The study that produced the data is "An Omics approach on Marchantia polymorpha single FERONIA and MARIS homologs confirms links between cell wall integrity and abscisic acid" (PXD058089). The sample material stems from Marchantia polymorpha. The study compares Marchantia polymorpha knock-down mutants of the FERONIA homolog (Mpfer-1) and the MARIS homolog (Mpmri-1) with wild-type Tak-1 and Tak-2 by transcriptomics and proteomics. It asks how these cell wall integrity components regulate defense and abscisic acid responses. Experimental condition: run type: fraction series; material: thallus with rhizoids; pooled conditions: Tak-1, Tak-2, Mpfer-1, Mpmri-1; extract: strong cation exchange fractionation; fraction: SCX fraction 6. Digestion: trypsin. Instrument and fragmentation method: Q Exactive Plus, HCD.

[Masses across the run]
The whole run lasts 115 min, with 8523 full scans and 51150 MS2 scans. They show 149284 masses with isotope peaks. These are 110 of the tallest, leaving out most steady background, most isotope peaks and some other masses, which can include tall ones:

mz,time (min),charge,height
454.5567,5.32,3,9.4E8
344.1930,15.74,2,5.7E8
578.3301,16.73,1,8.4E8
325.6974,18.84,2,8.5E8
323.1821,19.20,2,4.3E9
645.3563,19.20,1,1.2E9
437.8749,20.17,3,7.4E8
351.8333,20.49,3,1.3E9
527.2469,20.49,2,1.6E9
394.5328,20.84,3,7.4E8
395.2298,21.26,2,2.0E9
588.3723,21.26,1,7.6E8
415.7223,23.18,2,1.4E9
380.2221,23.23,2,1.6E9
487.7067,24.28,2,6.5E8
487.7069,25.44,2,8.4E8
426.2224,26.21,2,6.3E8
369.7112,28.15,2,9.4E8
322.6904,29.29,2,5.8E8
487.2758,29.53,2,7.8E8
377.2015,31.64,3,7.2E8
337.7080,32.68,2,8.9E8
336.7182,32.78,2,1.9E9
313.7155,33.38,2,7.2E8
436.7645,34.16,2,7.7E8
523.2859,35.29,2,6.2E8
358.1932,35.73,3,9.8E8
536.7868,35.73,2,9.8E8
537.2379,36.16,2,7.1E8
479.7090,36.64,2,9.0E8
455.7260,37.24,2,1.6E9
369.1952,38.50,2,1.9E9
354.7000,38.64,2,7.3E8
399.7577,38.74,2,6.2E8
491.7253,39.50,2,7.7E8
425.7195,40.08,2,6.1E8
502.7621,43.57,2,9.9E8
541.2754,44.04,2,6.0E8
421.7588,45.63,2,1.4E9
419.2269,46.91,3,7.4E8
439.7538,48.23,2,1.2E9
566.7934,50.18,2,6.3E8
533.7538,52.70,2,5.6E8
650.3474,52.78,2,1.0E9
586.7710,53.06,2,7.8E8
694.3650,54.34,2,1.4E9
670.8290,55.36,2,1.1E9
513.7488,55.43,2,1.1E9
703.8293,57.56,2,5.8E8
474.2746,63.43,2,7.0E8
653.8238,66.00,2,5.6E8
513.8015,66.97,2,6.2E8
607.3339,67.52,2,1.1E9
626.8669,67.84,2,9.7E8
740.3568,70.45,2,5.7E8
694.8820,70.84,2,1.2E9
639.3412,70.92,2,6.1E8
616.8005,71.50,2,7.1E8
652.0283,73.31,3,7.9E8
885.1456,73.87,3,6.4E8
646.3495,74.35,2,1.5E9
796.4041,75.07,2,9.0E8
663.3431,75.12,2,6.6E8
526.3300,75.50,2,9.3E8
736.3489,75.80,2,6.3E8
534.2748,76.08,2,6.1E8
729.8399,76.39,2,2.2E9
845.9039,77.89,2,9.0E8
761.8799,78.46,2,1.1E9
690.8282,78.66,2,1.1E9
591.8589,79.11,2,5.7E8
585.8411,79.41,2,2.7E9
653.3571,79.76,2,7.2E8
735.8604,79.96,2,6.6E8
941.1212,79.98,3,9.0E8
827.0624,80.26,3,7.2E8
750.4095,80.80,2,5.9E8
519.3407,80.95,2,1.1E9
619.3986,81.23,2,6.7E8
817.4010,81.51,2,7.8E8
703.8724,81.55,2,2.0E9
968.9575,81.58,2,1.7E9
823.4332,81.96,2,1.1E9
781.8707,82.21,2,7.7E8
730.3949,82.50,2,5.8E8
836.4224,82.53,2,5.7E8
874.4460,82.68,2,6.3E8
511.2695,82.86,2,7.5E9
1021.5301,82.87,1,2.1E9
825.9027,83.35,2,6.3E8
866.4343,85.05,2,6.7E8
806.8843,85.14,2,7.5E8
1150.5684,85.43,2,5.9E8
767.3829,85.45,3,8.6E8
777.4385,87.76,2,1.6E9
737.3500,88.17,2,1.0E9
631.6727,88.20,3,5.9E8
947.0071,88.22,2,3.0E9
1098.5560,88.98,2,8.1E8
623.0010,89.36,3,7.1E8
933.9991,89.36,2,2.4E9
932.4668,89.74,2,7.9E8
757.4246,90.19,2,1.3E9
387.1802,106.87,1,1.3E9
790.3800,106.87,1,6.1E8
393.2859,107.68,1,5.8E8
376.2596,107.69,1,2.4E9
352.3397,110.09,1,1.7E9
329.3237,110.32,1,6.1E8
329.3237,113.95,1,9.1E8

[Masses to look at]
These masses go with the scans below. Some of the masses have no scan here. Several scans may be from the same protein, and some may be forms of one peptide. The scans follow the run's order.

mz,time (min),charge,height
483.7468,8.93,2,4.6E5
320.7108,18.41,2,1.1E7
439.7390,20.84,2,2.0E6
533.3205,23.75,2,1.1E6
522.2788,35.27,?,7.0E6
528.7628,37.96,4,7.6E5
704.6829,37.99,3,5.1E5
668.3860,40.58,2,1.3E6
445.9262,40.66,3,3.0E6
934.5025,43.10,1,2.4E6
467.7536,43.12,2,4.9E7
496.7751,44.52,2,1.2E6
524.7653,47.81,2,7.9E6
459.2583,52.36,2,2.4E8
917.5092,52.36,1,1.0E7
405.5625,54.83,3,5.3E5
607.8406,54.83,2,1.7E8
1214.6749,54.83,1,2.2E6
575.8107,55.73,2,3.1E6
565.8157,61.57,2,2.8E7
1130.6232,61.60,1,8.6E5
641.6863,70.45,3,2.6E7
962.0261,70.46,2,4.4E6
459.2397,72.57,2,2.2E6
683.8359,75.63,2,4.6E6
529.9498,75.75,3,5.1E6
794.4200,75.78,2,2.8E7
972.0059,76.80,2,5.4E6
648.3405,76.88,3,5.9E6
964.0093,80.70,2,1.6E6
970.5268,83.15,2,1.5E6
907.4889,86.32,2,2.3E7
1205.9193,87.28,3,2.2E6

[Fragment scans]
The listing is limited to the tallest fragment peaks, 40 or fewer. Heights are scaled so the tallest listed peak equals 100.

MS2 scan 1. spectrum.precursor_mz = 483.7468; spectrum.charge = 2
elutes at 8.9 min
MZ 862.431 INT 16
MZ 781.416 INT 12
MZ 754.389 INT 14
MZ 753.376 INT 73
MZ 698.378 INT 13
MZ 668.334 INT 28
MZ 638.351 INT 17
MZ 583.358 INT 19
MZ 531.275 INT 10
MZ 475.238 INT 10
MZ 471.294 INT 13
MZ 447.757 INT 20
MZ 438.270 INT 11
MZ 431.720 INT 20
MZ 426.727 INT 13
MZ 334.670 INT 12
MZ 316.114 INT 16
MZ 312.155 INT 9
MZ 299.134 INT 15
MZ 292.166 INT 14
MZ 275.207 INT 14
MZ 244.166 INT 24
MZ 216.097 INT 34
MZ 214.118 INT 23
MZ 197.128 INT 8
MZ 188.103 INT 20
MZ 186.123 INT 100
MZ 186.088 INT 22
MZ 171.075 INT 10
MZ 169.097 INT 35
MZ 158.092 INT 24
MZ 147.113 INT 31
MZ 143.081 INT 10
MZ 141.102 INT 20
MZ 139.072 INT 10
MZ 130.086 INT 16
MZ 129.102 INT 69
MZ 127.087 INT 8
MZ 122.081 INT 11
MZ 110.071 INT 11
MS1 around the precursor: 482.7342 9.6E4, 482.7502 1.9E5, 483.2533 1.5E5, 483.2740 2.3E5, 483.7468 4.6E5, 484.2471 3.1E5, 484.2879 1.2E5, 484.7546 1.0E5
Identified fragments: 147.113 -> y1 +K, 275.207 -> y2 +K, 438.270 -> y3 +Y, 638.351 -> y5 +AE, 753.376 -> y6 +D, 426.727 -> y7²⁺ +V, 214.118 -> b2 +NV, 129.102 -> y1-H2O, 130.086 -> y1-NH3, 186.123 -> a2, 475.238 -> prec-NH3²⁺, 316.114 -> DAE internal
Peptide matches: {"NVDAEYKK": "99%"}

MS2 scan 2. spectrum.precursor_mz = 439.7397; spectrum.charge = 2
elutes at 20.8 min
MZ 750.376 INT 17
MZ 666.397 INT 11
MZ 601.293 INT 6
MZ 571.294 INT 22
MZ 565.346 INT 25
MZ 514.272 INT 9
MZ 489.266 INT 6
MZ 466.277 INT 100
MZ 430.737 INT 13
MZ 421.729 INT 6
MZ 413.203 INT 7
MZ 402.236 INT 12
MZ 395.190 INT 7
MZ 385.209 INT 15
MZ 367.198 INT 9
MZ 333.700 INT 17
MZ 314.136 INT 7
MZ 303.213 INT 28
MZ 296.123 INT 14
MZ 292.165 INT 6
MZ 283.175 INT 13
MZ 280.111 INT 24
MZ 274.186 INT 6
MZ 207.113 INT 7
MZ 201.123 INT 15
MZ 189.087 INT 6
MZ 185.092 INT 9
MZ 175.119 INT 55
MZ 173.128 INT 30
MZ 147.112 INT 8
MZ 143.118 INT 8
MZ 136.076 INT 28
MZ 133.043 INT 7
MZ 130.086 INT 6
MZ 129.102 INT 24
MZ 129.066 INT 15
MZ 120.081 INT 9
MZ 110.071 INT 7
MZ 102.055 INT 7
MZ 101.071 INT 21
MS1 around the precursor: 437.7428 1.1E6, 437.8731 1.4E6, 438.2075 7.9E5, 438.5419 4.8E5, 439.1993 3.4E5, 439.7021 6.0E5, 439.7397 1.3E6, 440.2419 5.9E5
Identified fragments: 175.119 -> y1 +R, 303.213 -> y2 +K, 466.277 -> y3 +Y, 565.346 -> y4 +V, 283.175 -> y4²⁺, 666.397 -> y5 +T, 333.700 -> y5²⁺, 314.136 -> b3 +(pyro)-QTT, 413.203 -> b4 +V, 296.123 -> b3-H2O, 395.190 -> b4-H2O, 185.092 -> a2, 385.209 -> a4, 430.737 -> prec-H2O²⁺, 173.128 -> TV-CO internal, 201.123 -> TV internal, 292.165 -> YK internal, 101.071 -> Q immonium, 136.076 -> Y immonium
Peptide matches: {"(pyro)-QTTVYKR": "99%"}

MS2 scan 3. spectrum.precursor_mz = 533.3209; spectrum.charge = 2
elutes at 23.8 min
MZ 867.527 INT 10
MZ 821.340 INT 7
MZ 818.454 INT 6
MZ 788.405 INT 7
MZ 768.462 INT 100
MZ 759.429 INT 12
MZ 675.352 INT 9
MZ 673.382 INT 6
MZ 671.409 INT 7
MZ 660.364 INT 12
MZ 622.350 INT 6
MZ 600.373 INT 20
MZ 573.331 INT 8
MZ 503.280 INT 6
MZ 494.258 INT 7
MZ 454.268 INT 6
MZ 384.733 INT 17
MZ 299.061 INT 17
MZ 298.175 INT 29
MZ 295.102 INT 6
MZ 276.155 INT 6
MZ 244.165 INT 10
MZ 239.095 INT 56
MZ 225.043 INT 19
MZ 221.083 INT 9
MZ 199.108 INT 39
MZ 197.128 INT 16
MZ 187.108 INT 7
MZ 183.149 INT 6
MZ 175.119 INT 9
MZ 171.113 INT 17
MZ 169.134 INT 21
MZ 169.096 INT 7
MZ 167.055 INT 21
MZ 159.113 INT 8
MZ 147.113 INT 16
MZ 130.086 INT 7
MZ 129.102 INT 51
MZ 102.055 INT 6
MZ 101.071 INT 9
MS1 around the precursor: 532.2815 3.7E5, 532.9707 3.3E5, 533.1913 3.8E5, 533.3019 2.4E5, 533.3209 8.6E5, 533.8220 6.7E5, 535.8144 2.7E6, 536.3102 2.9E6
Identified fragments: 147.113 -> y1 +K, 600.373 -> y5, 671.409 -> y6 +A, 768.462 -> y7 +P, 384.733 -> y7²⁺, 867.527 -> y8 +V, 199.108 -> b2 +TP, 298.175 -> b3 +V, 129.102 -> y1-H2O, 130.086 -> y1-NH3, 171.113 -> a2, 169.096 -> PA internal, 169.134 -> PV-CO internal, 197.128 -> PV internal, 454.268 -> PVEK internal, 494.258 -> PAPVE internal, 102.055 -> E immonium
Peptide matches: {"TPVPAPVEKK": "99%"}

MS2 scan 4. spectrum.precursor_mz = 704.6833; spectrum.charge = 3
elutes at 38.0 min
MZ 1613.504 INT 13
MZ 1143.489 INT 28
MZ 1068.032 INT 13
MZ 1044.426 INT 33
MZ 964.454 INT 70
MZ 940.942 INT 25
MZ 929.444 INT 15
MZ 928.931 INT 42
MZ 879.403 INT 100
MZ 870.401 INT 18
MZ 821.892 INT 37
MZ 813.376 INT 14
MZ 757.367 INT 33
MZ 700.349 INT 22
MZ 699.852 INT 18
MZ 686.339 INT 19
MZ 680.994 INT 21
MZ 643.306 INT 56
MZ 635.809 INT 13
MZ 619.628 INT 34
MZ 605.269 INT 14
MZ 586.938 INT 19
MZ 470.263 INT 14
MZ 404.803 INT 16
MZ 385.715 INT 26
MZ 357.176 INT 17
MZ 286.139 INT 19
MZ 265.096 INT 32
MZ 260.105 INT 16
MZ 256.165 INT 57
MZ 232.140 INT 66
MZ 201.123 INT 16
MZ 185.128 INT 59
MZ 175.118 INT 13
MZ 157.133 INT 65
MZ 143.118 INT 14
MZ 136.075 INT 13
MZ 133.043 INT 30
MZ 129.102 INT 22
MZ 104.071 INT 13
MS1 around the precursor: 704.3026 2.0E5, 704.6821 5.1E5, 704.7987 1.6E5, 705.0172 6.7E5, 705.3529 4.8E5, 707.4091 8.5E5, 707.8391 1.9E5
Identified fragments: 175.118 -> y1 +R, 232.140 -> y2 +G, 385.715 -> y7²⁺, 635.809 -> y11²⁺, 699.852 -> y12²⁺ +K, 757.367 -> y13²⁺ +D, 821.892 -> y14²⁺ +E, 879.403 -> y15²⁺ +D, 928.931 -> y16²⁺ +V, 619.628 -> y16³⁺, 964.454 -> y17²⁺ +A, 643.306 -> y17³⁺, 185.128 -> b2 +AL, 256.165 -> b3 +A, 470.263 -> b5 +VD, 940.942 -> b17²⁺, 813.376 -> y14-NH3²⁺, 870.401 -> y15-H2O²⁺, 157.133 -> a2, 286.139 -> AVD internal, 700.349 -> y12²⁺ 13C
Peptide matches: {"ALAVDEDKQQEDVARPDGR": "99%"}

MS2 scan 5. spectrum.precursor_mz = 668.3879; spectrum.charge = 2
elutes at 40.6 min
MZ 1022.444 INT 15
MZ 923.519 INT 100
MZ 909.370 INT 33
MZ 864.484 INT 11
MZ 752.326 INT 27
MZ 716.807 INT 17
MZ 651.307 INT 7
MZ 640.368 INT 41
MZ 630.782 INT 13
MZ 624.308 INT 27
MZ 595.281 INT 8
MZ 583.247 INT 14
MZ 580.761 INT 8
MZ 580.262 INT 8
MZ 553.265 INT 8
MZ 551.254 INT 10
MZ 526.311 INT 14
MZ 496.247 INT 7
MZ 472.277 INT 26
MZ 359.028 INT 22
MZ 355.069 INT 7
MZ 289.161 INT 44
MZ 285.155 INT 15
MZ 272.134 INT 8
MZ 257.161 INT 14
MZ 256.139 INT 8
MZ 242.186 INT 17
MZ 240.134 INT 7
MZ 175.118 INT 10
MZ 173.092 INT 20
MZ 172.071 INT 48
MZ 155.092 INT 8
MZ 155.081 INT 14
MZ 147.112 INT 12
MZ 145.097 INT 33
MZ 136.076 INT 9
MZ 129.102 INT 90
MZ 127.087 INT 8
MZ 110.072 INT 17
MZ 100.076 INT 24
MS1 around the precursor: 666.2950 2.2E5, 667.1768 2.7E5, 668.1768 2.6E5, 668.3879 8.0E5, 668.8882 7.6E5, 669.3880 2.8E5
Identified fragments: 147.112 -> y1 +K, 472.277 -> y4 +PVE, 640.368 -> y6 +PA, 923.519 -> y9 +PSV, 526.311 -> y10²⁺ +K, 172.071 -> b2 +GN, 285.155 -> b3 +I, 129.102 -> y1-H2O, 257.161 -> a3
Peptide matches: {"GNIKPSVPAPVEK": "99%"}

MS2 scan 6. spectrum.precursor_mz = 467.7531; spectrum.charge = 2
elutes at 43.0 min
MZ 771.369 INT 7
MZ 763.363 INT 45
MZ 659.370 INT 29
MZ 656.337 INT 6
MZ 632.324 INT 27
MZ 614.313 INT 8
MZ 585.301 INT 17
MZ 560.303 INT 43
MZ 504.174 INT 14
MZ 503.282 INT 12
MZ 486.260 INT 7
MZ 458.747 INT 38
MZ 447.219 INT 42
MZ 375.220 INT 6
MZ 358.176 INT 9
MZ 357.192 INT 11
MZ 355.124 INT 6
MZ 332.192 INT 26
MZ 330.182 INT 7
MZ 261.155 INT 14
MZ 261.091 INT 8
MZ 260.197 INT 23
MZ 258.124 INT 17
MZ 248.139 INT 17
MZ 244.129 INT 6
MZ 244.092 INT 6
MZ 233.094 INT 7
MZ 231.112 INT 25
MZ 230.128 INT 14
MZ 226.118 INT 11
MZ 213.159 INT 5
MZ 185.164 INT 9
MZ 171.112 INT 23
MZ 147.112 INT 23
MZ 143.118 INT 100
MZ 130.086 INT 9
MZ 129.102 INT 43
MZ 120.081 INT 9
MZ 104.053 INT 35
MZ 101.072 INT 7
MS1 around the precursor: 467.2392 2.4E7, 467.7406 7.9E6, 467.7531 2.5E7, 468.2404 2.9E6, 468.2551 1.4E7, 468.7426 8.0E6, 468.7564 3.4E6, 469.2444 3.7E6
Identified fragments: 147.112 -> y1 +K, 261.155 -> y2 +N, 332.192 -> y3 +A, 447.219 -> y4 +D, 560.303 -> y5 +I, 659.370 -> y6 +V, 129.102 -> y1-H2O, 130.086 -> y1-NH3, 244.129 -> y2-NH3, 258.124 -> b2-H2O, 357.192 -> b3-H2O, 358.176 -> b3-NH3, 585.301 -> b5-H2O, 656.337 -> b6-H2O, 771.369 -> b7-NH3, 101.072 -> a1, 248.139 -> a2, 458.747 -> prec-H2O²⁺, 185.164 -> VI-CO internal, 213.159 -> VI internal, 120.081 -> F immonium
Peptide matches: {"QFVIDANK": "99%"}
Probable co-eluting peptide: GLMEQDLK/2 at m/z 467.24, with 171.112 -> b2, 260.197 -> y2, 375.220 -> y3, 503.282 -> y4, 632.324 -> y5, 763.363 -> y6

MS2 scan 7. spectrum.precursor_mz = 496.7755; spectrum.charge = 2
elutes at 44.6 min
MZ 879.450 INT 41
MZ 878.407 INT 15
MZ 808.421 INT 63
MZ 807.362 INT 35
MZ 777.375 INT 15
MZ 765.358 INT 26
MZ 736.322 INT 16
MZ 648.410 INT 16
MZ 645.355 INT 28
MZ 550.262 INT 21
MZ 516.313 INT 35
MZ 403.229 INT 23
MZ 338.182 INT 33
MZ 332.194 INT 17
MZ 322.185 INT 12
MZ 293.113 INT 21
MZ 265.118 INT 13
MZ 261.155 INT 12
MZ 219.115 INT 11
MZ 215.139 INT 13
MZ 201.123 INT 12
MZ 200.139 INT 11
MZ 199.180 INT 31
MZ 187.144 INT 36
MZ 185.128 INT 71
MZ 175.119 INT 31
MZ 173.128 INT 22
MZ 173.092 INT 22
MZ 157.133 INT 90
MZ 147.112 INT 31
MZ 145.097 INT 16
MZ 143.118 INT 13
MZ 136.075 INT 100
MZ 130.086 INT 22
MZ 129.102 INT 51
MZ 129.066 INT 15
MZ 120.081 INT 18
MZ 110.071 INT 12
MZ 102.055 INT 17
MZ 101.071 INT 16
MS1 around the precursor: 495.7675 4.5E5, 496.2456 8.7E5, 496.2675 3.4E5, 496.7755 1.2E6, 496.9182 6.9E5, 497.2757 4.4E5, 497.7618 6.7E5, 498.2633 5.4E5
Identified fragments: 147.112 -> y1 +K, 261.155 -> y3 +GG, 332.194 -> y4 +A, 403.229 -> y5 +A, 516.313 -> y6 +I, 645.355 -> y7 +E, 808.421 -> y8 +Y, 879.450 -> y9 +A, 185.128 -> b2 +IA, 129.102 -> y1-H2O, 130.086 -> y1-NH3, 157.133 -> a2, 101.071 -> AG-CO internal, 129.066 -> AG internal, 265.118 -> YE-CO internal, 293.113 -> YE internal, 102.055 -> E immonium, 136.075 -> Y immonium
Peptide matches: {"IAYEIAAGGK": "99%"}

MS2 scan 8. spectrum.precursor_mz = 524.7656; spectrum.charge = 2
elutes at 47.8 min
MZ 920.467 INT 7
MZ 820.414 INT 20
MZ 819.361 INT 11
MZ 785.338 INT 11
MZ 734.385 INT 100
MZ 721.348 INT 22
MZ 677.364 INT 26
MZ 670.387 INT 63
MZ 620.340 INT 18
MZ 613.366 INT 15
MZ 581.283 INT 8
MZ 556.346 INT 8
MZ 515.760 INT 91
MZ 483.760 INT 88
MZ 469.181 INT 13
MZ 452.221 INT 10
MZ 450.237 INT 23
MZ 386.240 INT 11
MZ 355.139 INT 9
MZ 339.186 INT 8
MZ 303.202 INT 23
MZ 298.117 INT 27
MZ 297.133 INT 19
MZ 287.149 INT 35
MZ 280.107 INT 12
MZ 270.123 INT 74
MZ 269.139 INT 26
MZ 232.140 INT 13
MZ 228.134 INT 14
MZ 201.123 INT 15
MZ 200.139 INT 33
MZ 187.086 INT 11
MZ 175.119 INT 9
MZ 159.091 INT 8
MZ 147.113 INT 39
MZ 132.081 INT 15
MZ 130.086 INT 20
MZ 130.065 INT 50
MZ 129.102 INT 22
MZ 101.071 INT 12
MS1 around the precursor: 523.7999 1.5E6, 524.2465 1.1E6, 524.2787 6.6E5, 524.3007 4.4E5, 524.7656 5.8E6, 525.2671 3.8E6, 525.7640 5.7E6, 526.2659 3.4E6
Identified fragments: 147.113 -> y1 +K, 303.202 -> y3 +GV, 450.237 -> y4 +M(ox), 620.340 -> y6 +GI, 677.364 -> y7 +G, 339.186 -> y7²⁺, 734.385 -> y8 +G, 920.467 -> y9 +W, 129.102 -> y1-H2O, 130.086 -> y1-NH3, 386.240 -> y4-CH4SO, 556.346 -> y6-CH4SO, 613.366 -> y7-CH4SO, 670.387 -> y8-CH4SO, 452.221 -> y9-NH3²⁺, 297.133 -> b2-H2O, 298.117 -> b2-NH3, 355.139 -> b3-NH3, 469.181 -> b5-NH3, 581.283 -> b6-H2O, 785.338 -> b8-H2O, 101.071 -> a1, 287.149 -> a2, 515.760 -> prec-H2O²⁺, 228.134 -> GGI internal, 159.091 -> W immonium
Peptide matches: {"QWGGGIM(ox)GVK": "99%"}

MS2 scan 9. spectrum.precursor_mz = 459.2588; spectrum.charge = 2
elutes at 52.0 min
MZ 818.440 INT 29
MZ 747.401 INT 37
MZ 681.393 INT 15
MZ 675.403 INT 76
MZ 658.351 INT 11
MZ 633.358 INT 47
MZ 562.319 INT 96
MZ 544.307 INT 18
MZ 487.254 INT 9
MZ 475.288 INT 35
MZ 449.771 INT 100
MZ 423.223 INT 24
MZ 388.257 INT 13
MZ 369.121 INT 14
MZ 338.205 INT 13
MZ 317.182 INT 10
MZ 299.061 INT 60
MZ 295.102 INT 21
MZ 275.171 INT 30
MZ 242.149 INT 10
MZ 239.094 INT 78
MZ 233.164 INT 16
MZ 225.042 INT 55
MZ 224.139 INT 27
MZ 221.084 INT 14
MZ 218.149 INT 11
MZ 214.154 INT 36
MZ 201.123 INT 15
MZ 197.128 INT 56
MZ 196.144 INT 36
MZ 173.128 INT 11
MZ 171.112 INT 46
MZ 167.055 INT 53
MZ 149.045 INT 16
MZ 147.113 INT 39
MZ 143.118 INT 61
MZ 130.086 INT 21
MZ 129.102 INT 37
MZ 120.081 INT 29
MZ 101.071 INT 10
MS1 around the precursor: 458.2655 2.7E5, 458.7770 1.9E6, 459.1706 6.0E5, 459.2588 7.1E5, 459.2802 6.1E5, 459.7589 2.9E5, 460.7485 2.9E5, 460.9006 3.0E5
Identified fragments: 147.113 -> y1 +K, 423.223 -> y3 +FE, 633.358 -> y5 +PL, 317.182 -> y5²⁺, 747.401 -> y6 +N, 818.440 -> y7 +A, 171.112 -> b2 +VA, 129.102 -> y1-H2O, 130.086 -> y1-NH3, 143.118 -> a2, 487.254 -> PLFE internal, 120.081 -> F immonium
Peptide matches: {"VANPLFEK": "99%"}
Probable co-eluting peptide: QLLSSLGAK/2 at m/z 458.78, with 218.149 -> y2, 242.149 -> b2, 275.171 -> y3, 388.257 -> y4, 475.288 -> y5, 562.319 -> y6, 675.403 -> y7

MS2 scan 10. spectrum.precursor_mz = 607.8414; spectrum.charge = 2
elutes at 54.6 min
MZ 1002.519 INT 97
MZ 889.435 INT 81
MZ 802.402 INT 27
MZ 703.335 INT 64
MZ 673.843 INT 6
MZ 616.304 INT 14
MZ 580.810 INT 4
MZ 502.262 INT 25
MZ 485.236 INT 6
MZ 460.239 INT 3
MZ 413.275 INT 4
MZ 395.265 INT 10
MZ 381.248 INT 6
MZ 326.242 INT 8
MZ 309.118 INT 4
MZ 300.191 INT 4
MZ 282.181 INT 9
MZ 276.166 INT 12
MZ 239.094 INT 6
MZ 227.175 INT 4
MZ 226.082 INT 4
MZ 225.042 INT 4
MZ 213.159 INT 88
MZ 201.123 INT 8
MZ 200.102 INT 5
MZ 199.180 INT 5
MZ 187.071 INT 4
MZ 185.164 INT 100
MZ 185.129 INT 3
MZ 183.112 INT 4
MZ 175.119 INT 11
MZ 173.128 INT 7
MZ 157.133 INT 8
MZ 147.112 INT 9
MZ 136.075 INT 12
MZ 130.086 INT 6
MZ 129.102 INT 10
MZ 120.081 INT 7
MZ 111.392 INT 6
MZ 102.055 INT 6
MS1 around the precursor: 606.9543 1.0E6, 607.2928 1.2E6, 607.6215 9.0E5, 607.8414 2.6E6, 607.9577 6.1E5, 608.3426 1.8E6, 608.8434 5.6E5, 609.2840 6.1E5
Identified fragments: 175.119 -> y1 +R, 276.166 -> y2 +T, 502.262 -> y4 +PE, 616.304 -> y5 +N, 703.335 -> y6 +S, 802.402 -> y7 +V, 889.435 -> y8 +S, 1002.519 -> y9 +L, 213.159 -> b2 +VI, 326.242 -> b3 +L, 413.275 -> b4 +S, 485.236 -> y4-NH3, 395.265 -> b4-H2O, 185.164 -> a2, 173.128 -> LS-CO internal, 183.112 -> LS-H2O internal, 199.180 -> IL-CO internal, 201.123 -> LS internal, 227.175 -> IL internal, 282.181 -> LSV-H2O internal, 300.191 -> LSV internal, 102.055 -> E immonium
Peptide matches: {"VILSVSNPETR": "99%"}

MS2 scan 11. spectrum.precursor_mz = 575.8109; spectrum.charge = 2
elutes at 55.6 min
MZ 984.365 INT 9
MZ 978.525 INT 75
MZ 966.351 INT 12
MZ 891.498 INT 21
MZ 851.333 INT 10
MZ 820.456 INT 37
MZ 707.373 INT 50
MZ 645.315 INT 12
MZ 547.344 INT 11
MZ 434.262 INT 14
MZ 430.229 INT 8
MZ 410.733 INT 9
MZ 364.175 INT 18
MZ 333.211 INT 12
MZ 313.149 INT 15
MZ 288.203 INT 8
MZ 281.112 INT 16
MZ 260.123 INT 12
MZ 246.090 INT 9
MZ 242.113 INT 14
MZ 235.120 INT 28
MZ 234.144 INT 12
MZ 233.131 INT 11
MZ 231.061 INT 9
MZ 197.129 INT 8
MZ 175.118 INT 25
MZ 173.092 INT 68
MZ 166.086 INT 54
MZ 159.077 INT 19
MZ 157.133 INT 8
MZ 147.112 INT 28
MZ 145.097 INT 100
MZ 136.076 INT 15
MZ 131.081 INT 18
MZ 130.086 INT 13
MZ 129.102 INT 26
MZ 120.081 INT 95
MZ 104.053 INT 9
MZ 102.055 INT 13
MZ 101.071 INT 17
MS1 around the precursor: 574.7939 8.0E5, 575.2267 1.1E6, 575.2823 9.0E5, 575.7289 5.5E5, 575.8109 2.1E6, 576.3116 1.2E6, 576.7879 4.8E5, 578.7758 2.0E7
Identified fragments: 147.112 -> y1 +K, 333.211 -> y3 +SV, 434.262 -> y4 +T, 547.344 -> y5 +L, 707.373 -> y6 +C(cam), 820.456 -> y7 +L, 410.733 -> y7²⁺, 891.498 -> y8 +A, 978.525 -> y9 +S, 173.092 -> b2 +TA, 260.123 -> b3 +S, 129.102 -> y1-H2O, 130.086 -> y1-NH3, 242.113 -> b3-H2O, 313.149 -> b4-H2O, 145.097 -> a2, 131.081 -> AS-CO internal, 159.077 -> AS internal
Peptide matches: {"TASALC(cam)LTSVK": "99%"}

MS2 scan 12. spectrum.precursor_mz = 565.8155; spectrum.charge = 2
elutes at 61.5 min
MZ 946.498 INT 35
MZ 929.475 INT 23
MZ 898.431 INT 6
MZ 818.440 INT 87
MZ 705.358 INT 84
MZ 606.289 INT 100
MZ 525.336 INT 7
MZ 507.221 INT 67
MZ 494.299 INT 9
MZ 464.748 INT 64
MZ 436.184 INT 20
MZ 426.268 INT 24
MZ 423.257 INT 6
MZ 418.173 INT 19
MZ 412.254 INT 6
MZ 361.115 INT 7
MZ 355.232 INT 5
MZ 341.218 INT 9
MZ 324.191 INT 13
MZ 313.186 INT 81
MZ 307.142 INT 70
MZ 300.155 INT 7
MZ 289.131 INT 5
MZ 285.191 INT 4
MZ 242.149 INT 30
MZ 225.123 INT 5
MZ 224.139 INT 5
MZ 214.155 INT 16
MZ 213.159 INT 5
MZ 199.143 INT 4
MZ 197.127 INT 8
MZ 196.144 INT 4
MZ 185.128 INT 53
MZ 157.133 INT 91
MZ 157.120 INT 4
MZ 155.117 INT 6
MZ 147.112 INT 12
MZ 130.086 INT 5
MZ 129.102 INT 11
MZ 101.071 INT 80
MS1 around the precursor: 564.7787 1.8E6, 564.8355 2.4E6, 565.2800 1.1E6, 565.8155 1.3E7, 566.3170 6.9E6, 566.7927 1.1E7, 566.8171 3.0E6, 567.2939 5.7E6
Identified fragments: 147.112 -> y1 +K, 307.142 -> y2 +C(cam), 436.184 -> y3 +E, 507.221 -> y4 +A, 606.289 -> y5 +V, 705.358 -> y6 +V, 818.440 -> y7 +L, 946.498 -> y8 +Q, 185.128 -> b2 +AL, 313.186 -> b3 +Q, 426.268 -> b4 +L, 525.336 -> b5 +V, 129.102 -> y1-H2O, 130.086 -> y1-NH3, 289.131 -> y2-H2O, 418.173 -> y3-H2O, 929.475 -> y8-NH3, 464.748 -> y8-H2O²⁺, 157.133 -> a2, 285.191 -> a3, 199.143 -> VV internal, 213.159 -> LV internal, 214.155 -> LQ-CO internal, 242.149 -> LQ internal, 300.155 -> VAE internal, 341.218 -> QLV internal, 355.232 -> LQL internal, 361.115 -> AEC(cam) internal, 101.071 -> Q immonium
Peptide matches: {"ALQLVVAEC(cam)K": "99%"}

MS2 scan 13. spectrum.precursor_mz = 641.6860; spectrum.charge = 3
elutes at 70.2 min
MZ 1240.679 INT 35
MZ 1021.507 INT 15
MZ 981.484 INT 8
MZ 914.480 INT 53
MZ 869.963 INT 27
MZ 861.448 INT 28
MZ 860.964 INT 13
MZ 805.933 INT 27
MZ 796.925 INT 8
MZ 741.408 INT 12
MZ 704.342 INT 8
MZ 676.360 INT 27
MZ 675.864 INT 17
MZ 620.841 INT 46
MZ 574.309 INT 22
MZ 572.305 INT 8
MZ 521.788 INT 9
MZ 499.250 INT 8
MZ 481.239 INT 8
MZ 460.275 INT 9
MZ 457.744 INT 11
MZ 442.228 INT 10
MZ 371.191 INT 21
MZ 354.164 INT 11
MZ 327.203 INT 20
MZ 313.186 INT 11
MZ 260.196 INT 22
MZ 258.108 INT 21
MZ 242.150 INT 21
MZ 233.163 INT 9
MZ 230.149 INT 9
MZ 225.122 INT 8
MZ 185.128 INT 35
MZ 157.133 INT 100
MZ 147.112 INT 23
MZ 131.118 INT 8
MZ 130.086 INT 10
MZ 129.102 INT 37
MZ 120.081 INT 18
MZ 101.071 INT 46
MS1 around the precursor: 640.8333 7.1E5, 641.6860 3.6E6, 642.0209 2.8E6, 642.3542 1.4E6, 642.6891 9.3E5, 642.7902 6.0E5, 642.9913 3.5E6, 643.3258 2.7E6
Identified fragments: 147.112 -> y1 +K, 260.196 -> y2 +I, 460.275 -> y4 +AE, 704.342 -> y6 +ED, 914.480 -> y8 +PL, 457.744 -> y8²⁺, 521.788 -> y9²⁺ +K, 1240.679 -> y11 +PT, 620.841 -> y11²⁺, 741.408 -> y13²⁺ +LQ, 805.933 -> y14²⁺ +E, 869.963 -> y15²⁺ +Q, 185.128 -> b2 +AL, 313.186 -> b3 +Q, 442.228 -> b4 +E, 129.102 -> y1-H2O, 130.086 -> y1-NH3, 675.864 -> y12-H2O²⁺, 676.360 -> y12-NH3²⁺, 796.925 -> y14-H2O²⁺, 860.964 -> y15-H2O²⁺, 861.448 -> y15-NH3²⁺, 157.133 -> a2, 230.149 -> TK internal, 242.150 -> LQ internal, 258.108 -> QE internal, 327.203 -> PTK internal, 371.191 -> LQE internal, 499.250 -> QELQ internal, 101.071 -> Q immonium
Peptide matches: {"ALQELQPTKPLEDAEIK": "99%"}

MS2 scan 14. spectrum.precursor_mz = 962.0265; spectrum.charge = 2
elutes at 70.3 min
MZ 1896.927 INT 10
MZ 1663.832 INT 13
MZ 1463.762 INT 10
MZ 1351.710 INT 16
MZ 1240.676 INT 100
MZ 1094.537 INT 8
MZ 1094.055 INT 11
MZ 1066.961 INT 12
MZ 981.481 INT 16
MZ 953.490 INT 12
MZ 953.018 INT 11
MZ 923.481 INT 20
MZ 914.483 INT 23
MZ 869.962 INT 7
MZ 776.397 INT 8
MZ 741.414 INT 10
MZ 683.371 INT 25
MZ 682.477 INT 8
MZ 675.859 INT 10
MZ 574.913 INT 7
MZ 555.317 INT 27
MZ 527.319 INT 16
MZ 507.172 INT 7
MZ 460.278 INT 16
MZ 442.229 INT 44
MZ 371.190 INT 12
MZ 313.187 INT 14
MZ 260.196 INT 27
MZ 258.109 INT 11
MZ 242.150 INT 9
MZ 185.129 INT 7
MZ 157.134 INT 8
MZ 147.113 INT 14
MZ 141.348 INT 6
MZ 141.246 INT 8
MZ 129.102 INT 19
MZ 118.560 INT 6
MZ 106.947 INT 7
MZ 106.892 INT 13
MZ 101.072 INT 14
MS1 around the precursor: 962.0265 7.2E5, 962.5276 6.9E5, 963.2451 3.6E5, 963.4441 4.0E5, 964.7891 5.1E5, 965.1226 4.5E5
Same neutral mass as scan 13, at another charge and at about the same time. The peaks in common include that scan's b4, y1, y2, y4, y8, y11, y13²⁺ and y15²⁺.
Identified fragments: 147.113 -> y1 +K, 260.196 -> y2 +I, 460.278 -> y4 +AE, 914.483 -> y8, 1240.676 -> y11 +PTK, 741.414 -> y13²⁺ +LQ, 869.962 -> y15²⁺ +QE, 185.129 -> b2 +AL, 313.187 -> b3 +Q, 442.229 -> b4 +E, 555.317 -> b5 +L, 683.371 -> b6 +Q, 1463.762 -> b13, 129.102 -> y1-H2O, 1351.710 -> y12-NH3, 675.859 -> y12-H2O²⁺, 157.134 -> a2, 527.319 -> a5, 953.018 -> prec-H2O²⁺, 242.150 -> LQ internal, 258.109 -> QE internal, 371.190 -> LQE internal, 101.072 -> Q immonium
Peptide matches: {"ALQELQPTKPLEDAEIK": "99%"}

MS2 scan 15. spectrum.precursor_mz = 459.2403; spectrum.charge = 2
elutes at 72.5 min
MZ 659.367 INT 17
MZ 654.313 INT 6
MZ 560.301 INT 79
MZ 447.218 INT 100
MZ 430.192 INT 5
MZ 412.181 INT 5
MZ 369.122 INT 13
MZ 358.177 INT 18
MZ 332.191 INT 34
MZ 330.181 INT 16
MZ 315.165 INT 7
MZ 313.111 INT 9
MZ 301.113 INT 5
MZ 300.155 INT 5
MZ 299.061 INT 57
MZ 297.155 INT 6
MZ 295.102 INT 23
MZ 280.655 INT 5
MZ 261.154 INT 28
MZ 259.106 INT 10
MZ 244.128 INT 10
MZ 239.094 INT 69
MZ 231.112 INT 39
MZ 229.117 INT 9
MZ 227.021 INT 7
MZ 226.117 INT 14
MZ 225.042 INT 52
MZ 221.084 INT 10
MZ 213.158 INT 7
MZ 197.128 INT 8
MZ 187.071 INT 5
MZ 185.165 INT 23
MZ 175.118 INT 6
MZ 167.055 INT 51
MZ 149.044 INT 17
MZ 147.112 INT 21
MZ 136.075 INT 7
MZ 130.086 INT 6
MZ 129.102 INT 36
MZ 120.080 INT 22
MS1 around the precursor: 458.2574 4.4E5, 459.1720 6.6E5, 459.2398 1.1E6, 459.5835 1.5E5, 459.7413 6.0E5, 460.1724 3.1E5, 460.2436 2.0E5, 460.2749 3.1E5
Against scan 6, the neutral mass is about 17.03 Da lighter. Recurring here: that scan's y1, y2, y3, y4, y5 and y6.
Identified fragments: 147.112 -> y1 +K, 261.154 -> y2 +N, 332.191 -> y3 +A, 447.218 -> y4 +D, 560.301 -> y5 +I, 280.655 -> y5²⁺, 659.367 -> y6 +V, 259.106 -> b2 +(pyro)-QF, 358.177 -> b3 +V, 129.102 -> y1-H2O, 130.086 -> y1-NH3, 244.128 -> y2-NH3, 315.165 -> y3-NH3, 430.192 -> y4-NH3, 231.112 -> a2, 330.181 -> a3, 185.165 -> VI-CO internal, 187.071 -> DA internal, 213.158 -> VI internal, 229.117 -> ID internal, 300.155 -> IDA internal, 301.113 -> DAN internal, 120.080 -> F immonium
Peptide matches: {"(pyro)-QFVIDANK": "99%"}

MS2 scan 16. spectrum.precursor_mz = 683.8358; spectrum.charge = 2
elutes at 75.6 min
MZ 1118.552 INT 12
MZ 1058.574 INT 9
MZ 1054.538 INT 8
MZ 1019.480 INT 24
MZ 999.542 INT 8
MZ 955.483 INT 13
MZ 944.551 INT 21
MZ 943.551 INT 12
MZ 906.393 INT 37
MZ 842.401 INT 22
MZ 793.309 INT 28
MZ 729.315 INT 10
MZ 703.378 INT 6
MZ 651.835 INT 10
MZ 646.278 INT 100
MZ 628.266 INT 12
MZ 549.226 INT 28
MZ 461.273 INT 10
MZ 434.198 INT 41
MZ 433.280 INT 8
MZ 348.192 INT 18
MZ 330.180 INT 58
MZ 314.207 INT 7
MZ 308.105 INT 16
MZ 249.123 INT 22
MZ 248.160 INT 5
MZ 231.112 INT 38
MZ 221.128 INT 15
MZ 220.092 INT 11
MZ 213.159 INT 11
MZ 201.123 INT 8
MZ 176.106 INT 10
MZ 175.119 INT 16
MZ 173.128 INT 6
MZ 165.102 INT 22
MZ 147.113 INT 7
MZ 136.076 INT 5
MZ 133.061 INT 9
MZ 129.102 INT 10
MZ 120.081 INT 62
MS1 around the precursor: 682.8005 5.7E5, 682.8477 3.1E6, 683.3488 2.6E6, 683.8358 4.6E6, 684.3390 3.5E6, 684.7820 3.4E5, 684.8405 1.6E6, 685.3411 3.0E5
Identified fragments: 175.119 -> y1 +R, 434.198 -> y4 +GSD, 549.226 -> y5 +N(deam), 646.278 -> y6 +P, 793.309 -> y7 +M(ox), 906.393 -> y8 +L, 1019.480 -> y9 +L, 1118.552 -> y10 +V, 249.123 -> b2 +FT, 348.192 -> b3 +V, 461.273 -> b4 +L, 628.266 -> y6-H2O, 729.315 -> y7-CH4SO, 842.401 -> y8-CH4SO, 955.483 -> y9-CH4SO, 231.112 -> b2-H2O, 330.180 -> b3-H2O, 703.378 -> b6-H2O, 221.128 -> a2, 433.280 -> a4, 651.835 -> prec-CH4SO²⁺, 173.128 -> TV-CO internal, 201.123 -> TV internal, 213.159 -> VL internal, 314.207 -> TVL internal, 120.081 -> F immonium
Peptide matches: {"FTVLLM(ox)PN(deam)GSDR": "99%"}

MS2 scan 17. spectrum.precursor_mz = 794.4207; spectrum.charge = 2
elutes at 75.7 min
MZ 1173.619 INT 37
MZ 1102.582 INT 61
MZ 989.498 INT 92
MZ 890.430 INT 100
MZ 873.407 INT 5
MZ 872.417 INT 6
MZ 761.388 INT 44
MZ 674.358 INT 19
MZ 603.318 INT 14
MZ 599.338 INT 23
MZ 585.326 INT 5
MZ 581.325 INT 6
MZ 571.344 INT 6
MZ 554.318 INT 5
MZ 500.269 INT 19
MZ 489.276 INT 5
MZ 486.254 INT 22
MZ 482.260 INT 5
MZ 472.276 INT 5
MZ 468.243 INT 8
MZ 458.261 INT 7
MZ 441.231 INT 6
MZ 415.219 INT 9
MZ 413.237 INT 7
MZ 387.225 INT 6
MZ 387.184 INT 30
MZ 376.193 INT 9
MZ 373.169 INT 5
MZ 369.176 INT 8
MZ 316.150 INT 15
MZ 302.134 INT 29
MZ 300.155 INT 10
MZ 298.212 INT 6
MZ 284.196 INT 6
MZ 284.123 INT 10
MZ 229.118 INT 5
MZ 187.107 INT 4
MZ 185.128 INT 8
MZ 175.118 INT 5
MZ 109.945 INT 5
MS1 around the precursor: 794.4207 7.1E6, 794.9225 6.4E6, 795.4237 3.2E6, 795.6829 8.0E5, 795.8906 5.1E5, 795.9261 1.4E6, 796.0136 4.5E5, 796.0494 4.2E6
Identified fragments: 175.118 -> y1 +R, 376.193 -> y3 +NS, 489.276 -> y4 +I, 603.318 -> y5 +N, 674.358 -> y6 +A, 761.388 -> y7 +S, 890.430 -> y8 +E, 989.498 -> y9 +V, 1102.582 -> y10 +L, 1173.619 -> y11 +A, 187.107 -> b2 +VS, 302.134 -> b3 +D, 415.219 -> b4 +L, 486.254 -> b5 +A, 599.338 -> b6 +L, 872.417 -> y8-H2O, 873.407 -> y8-NH3, 284.123 -> b3-H2O, 468.243 -> b5-H2O, 581.325 -> b6-H2O, 387.225 -> a4, 458.261 -> a5, 571.344 -> a6, 185.128 -> LA internal, 229.118 -> DL internal, 284.196 -> ALV internal, 298.212 -> LAL internal, 300.155 -> DLA internal, 316.150 -> SDL internal, 387.184 -> SDLA internal, 413.237 -> DLAL internal
Peptide matches: {"VSDLALVESANINSR": "99%"}

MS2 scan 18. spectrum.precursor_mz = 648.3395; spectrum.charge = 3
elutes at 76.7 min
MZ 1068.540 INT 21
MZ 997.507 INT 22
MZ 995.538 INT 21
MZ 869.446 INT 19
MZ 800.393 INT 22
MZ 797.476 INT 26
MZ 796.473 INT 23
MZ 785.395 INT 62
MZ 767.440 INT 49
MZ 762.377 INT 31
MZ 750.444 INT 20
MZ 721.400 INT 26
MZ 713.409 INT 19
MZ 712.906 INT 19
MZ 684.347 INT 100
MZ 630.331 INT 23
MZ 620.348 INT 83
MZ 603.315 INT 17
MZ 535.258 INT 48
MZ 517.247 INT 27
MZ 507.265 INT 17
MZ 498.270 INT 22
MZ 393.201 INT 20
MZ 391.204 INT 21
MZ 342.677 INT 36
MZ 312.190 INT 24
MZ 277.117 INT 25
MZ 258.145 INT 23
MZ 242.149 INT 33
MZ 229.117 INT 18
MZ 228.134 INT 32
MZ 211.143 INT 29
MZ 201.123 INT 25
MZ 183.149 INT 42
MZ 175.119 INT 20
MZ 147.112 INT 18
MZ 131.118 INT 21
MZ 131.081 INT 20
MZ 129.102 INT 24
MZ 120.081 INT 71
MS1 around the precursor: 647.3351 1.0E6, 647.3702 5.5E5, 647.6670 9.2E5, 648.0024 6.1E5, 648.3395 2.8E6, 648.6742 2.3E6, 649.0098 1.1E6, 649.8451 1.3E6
Identified fragments: 175.119 -> y1 +R, 684.347 -> y6, 342.677 -> y6²⁺, 785.395 -> y7 +T, 393.201 -> y7²⁺, 995.538 -> y9 +PI, 498.270 -> y9²⁺, 242.149 -> b2 +LQ, 620.348 -> y6-CH4SO, 721.400 -> y7-CH4SO, 312.190 -> PIT internal, 120.081 -> F immonium
Peptide matches: {"LQTVTNFGSPITPAM(ox)PPR": "90%"}

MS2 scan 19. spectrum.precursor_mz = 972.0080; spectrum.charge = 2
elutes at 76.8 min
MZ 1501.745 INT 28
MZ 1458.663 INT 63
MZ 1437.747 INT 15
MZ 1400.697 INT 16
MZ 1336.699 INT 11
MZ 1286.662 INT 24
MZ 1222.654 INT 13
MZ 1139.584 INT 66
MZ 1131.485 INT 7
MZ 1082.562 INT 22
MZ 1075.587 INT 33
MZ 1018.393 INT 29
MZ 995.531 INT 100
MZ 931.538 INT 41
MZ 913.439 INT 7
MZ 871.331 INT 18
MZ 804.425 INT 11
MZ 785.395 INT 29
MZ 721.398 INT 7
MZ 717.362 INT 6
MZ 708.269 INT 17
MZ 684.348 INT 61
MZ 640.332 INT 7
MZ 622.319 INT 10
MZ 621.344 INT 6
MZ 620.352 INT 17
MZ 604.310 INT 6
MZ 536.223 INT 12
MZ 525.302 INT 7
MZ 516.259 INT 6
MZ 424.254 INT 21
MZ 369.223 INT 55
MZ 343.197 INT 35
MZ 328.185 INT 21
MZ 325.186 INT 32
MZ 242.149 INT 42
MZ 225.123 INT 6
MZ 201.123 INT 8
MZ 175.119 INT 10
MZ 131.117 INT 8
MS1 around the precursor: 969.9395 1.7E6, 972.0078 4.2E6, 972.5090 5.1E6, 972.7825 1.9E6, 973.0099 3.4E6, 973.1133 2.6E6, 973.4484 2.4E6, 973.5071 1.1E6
The same neutral mass as scan 18, in a different charge state and at about the same time. Shared peaks include scan 18's b2, y1, y6, y7 and y9.
Identified fragments: 175.119 -> y1 +R, 369.223 -> y3 +PP, 516.259 -> y4 +M(ox), 684.348 -> y6 +PA, 785.395 -> y7 +T, 995.531 -> y9 +PI, 1082.562 -> y10 +S, 1139.584 -> y11 +G, 1286.662 -> y12 +F, 1400.697 -> y13 +N, 1501.745 -> y14 +T, 242.149 -> b2 +LQ, 343.197 -> b3 +T, 804.425 -> b7, 620.352 -> y6-CH4SO, 721.398 -> y7-CH4SO, 931.538 -> y9-CH4SO, 1075.587 -> y11-CH4SO, 1222.654 -> y12-CH4SO, 1336.699 -> y13-CH4SO, 1437.747 -> y14-CH4SO, 225.123 -> b2-NH3, 325.186 -> b3-H2O, 424.254 -> b4-H2O, 525.302 -> b5-H2O, 640.332 -> b6-NH3, 201.123 -> TV internal
Peptide matches: {"LQTVTNFGSPITPAM(ox)PPR": "99%"}

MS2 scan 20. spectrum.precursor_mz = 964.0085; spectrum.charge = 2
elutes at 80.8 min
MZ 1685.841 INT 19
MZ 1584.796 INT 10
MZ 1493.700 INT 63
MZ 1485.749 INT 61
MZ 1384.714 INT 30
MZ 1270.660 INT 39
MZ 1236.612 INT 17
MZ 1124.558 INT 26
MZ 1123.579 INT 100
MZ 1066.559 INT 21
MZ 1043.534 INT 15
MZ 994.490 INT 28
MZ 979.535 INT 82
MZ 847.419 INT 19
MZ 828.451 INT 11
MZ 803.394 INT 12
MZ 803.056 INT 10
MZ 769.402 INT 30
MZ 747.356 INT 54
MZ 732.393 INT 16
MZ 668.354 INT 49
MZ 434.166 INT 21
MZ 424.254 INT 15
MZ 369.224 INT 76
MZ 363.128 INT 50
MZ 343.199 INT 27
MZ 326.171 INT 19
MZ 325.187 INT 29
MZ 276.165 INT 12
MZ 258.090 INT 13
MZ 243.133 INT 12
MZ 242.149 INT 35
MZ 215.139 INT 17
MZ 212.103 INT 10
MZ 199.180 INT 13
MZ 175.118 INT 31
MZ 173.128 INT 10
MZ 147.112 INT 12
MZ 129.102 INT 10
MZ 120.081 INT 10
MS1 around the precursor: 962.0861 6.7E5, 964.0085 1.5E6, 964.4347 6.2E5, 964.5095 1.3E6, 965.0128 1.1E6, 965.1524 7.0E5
Compared with scan 18, this peptide measures about 15.99 Da lighter. Recurring here: that scan's b2 and y1. Shifted by that mass: scan 18's y6 to 668.354, y7 to 769.402, y9 to 979.535.
Identified fragments: 175.118 -> y1 +R, 369.224 -> y3 +PP, 668.354 -> y6 +PAM, 769.402 -> y7 +T, 979.535 -> y9 +PI, 1066.559 -> y10 +S, 1123.579 -> y11 +G, 1270.660 -> y12 +F, 1384.714 -> y13 +N, 1485.749 -> y14 +T, 1584.796 -> y15 +V, 242.149 -> b2 +LQ, 343.199 -> b3 +T, 325.187 -> b3-H2O, 326.171 -> b3-NH3, 424.254 -> b4-H2O, 215.139 -> IT internal, 120.081 -> F immonium
Peptide matches: {"LQTVTNFGSPITPAMPPR": "99%"}

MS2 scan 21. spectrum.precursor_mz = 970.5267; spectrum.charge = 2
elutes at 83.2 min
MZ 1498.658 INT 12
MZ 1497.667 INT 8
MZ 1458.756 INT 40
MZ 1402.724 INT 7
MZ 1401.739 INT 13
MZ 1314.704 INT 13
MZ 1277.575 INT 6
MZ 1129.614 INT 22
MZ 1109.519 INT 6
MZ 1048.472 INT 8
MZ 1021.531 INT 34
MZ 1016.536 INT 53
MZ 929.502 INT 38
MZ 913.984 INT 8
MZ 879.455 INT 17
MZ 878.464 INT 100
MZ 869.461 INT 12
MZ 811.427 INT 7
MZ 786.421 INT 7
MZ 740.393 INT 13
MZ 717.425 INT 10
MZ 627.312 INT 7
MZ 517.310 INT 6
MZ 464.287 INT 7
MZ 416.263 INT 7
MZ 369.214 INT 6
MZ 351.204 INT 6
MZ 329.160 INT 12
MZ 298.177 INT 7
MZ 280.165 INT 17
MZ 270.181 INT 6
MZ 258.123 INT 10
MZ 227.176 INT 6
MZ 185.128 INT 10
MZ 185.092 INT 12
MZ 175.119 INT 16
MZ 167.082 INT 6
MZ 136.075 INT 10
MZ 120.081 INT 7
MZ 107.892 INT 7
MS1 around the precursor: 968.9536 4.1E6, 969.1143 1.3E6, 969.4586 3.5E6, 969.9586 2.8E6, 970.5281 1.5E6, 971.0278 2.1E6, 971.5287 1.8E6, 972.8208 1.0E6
Identified fragments: 175.119 -> y1 +R, 416.263 -> y4 +GAL, 517.310 -> y5 +T, 717.425 -> y7 +SI, 929.502 -> y9 +PD, 1016.536 -> y10 +S, 1129.614 -> y11 +I, 1314.704 -> y13 +GQ, 1401.739 -> y14 +S, 1458.756 -> y15 +G, 786.421 -> y16²⁺ +I, 878.464 -> y18²⁺ +PS, 913.984 -> y19²⁺ +A, 185.128 -> b2 +IA, 369.214 -> b4 +PS, 811.427 -> b9, 869.461 -> y18-H2O²⁺, 351.204 -> b4-H2O, 464.287 -> b5-H2O, 167.082 -> PS-H2O internal, 185.092 -> PS internal, 280.165 -> PSI-H2O internal, 298.177 -> PSI internal
Peptide matches: {"IAPSIGSGQISPDSITGALR": "99%"}

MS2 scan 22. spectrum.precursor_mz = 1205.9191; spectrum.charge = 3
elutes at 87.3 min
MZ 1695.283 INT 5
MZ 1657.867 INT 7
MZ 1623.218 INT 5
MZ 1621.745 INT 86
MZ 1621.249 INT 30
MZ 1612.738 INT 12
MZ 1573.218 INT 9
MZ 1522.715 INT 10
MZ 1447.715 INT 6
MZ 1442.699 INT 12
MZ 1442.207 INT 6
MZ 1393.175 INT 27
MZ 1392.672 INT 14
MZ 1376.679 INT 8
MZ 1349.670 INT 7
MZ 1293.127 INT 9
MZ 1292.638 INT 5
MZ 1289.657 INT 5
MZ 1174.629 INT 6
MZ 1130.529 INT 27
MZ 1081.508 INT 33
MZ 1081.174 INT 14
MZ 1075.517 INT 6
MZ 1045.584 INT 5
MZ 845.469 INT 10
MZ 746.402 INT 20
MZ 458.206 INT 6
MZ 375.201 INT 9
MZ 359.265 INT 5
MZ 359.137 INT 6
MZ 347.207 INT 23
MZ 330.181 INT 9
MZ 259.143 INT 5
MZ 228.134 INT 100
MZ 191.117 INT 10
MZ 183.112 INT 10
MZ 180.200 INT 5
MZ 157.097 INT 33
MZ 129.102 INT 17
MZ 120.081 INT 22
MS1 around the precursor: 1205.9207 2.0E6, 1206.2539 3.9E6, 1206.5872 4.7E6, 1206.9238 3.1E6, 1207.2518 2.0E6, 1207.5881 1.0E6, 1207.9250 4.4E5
Identified fragments: 359.265 -> y3 +IVK, 746.402 -> y7, 845.469 -> y8 +V, 1045.584 -> y10 +SL, 1174.629 -> y11 +E, 1289.657 -> y12 +D, 1376.679 -> y13 +S, 1447.715 -> y14 +A, 1657.867 -> y16 +PL, 1392.672 -> y26²⁺, 1442.207 -> y27²⁺ +V, 157.097 -> b2 +GV, 228.134 -> b3 +A, 375.201 -> b4 +F, 1442.699 -> b14-H2O, 129.102 -> a2, 347.207 -> a4, 359.137 -> PTC(cam) internal, 458.206 -> PTC(cam)V internal, 120.081 -> F immonium, 1393.175 -> y26²⁺ 13C
Peptide matches: {"GVAFPTC(cam)VSLNNTVC(cam)HNSPLASDESLVSANDIVK": "90%"}

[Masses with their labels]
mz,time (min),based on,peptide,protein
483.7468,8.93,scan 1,NVDAEYKK,Serine aminopeptidase S33 domain-containing protein (A0AAF6BNP4)
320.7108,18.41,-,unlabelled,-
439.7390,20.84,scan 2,(pyro)-QTTVYKR,ERBB-3 BINDING PROTEIN 1 (A0A176W361)
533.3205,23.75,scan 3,TPVPAPVEKK,60S ribosomal protein L7a (A0A176W861)
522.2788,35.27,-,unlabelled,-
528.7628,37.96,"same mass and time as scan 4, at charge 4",ALAVDEDKQQEDVARPDGR,Serine aminopeptidase S33 domain-containing protein (A0AAF6BNP4)
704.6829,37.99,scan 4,ALAVDEDKQQEDVARPDGR,Serine aminopeptidase S33 domain-containing protein (A0AAF6BNP4)
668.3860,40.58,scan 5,GNIKPSVPAPVEK,a variant or close relative of 60S ribosomal protein L7a (A0A176W861)
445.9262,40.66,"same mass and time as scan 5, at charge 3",GNIKPSVPAPVEK,a variant or close relative of 60S ribosomal protein L7a (A0A176W861)
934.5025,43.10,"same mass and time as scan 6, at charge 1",QFVIDANK,ERBB-3 BINDING PROTEIN 1 (A0A176W361)
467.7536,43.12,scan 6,QFVIDANK,ERBB-3 BINDING PROTEIN 1 (A0A176W361)
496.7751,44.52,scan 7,IAYEIAAGGK,Serine aminopeptidase S33 domain-containing protein (A0AAF6BNP4)
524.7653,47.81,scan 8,QWGGGIM(ox)GVK,60S ribosomal protein L7a (A0A176W861)
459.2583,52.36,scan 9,VANPLFEK,60S ribosomal protein L7a (A0A176W861)
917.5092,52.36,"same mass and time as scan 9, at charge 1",VANPLFEK,60S ribosomal protein L7a (A0A176W861)
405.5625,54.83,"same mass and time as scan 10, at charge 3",VILSVSNPETR,ERBB-3 BINDING PROTEIN 1 (A0A176W361)
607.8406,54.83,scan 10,VILSVSNPETR,ERBB-3 BINDING PROTEIN 1 (A0A176W361)
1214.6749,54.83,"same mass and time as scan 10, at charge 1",VILSVSNPETR,ERBB-3 BINDING PROTEIN 1 (A0A176W361)
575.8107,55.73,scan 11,TASALC(cam)LTSVK,a variant or close relative of 60S ribosomal protein L7a (A0A176W861)
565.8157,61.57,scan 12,ALQLVVAEC(cam)K,ERBB-3 BINDING PROTEIN 1 (A0A176W361)
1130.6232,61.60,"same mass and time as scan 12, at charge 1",ALQLVVAEC(cam)K,ERBB-3 BINDING PROTEIN 1 (A0A176W361)
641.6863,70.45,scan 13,ALQELQPTKPLEDAEIK,ERBB-3 BINDING PROTEIN 1 (A0A176W361)
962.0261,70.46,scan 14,ALQELQPTKPLEDAEIK,ERBB-3 BINDING PROTEIN 1 (A0A176W361)
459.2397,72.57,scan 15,(pyro)-QFVIDANK,ERBB-3 BINDING PROTEIN 1 (A0A176W361)
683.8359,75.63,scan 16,FTVLLM(ox)PN(deam)GSDR,ERBB-3 BINDING PROTEIN 1 (A0A176W361)
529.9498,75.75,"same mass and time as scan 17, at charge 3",VSDLALVESANINSR,Dirigent protein (A0A176WGJ8)
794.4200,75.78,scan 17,VSDLALVESANINSR,Dirigent protein (A0A176WGJ8)
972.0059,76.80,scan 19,LQTVTNFGSPITPAM(ox)PPR,Dirigent protein (A0A176WGJ8)
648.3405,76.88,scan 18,LQTVTNFGSPITPAM(ox)PPR,Dirigent protein (A0A176WGJ8)
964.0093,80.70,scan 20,LQTVTNFGSPITPAMPPR,Dirigent protein (A0A176WGJ8)
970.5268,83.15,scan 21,IAPSIGSGQISPDSITGALR,Serine aminopeptidase S33 domain-containing protein (A0AAF6BNP4)
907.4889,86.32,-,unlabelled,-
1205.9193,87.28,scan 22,GVAFPTC(cam)VSLNNTVC(cam)HNSPLASDESLVSANDIVK,ERBB-3 BINDING PROTEIN 1 (A0A176W361)

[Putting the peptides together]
- Scans 1, 4, 7 and 21: 4 peptides of Serine aminopeptidase S33 domain-containing protein (Mp_6g05070, A0AAF6BNP4). These scans cover residues 75-93, 298-317, 681-688 and 716-725 of its 732 residues.
- Scans 2, 6, 10, 12, 13, 14, 15, 16 and 22: 7 peptides of ERBB-3 BINDING PROTEIN 1 (AXG93_1774s1310, A0A176W361). These scans cover residues 33-42, 76-109, 203-221, 253-259, 330-341 and 346-362 of its 406 residues.
- Scans 3, 5, 8, 9 and 11: 5 peptides of 60S ribosomal protein L7a (AXG93_3825s1270, A0A176W861) or of its close relatives.
- Scans 17, 18, 19 and 20: 2 peptides of Dirigent protein (AXG93_1546s1000, A0A176WGJ8). These scans cover residues 174-188 and 195-212 of its 296 residues.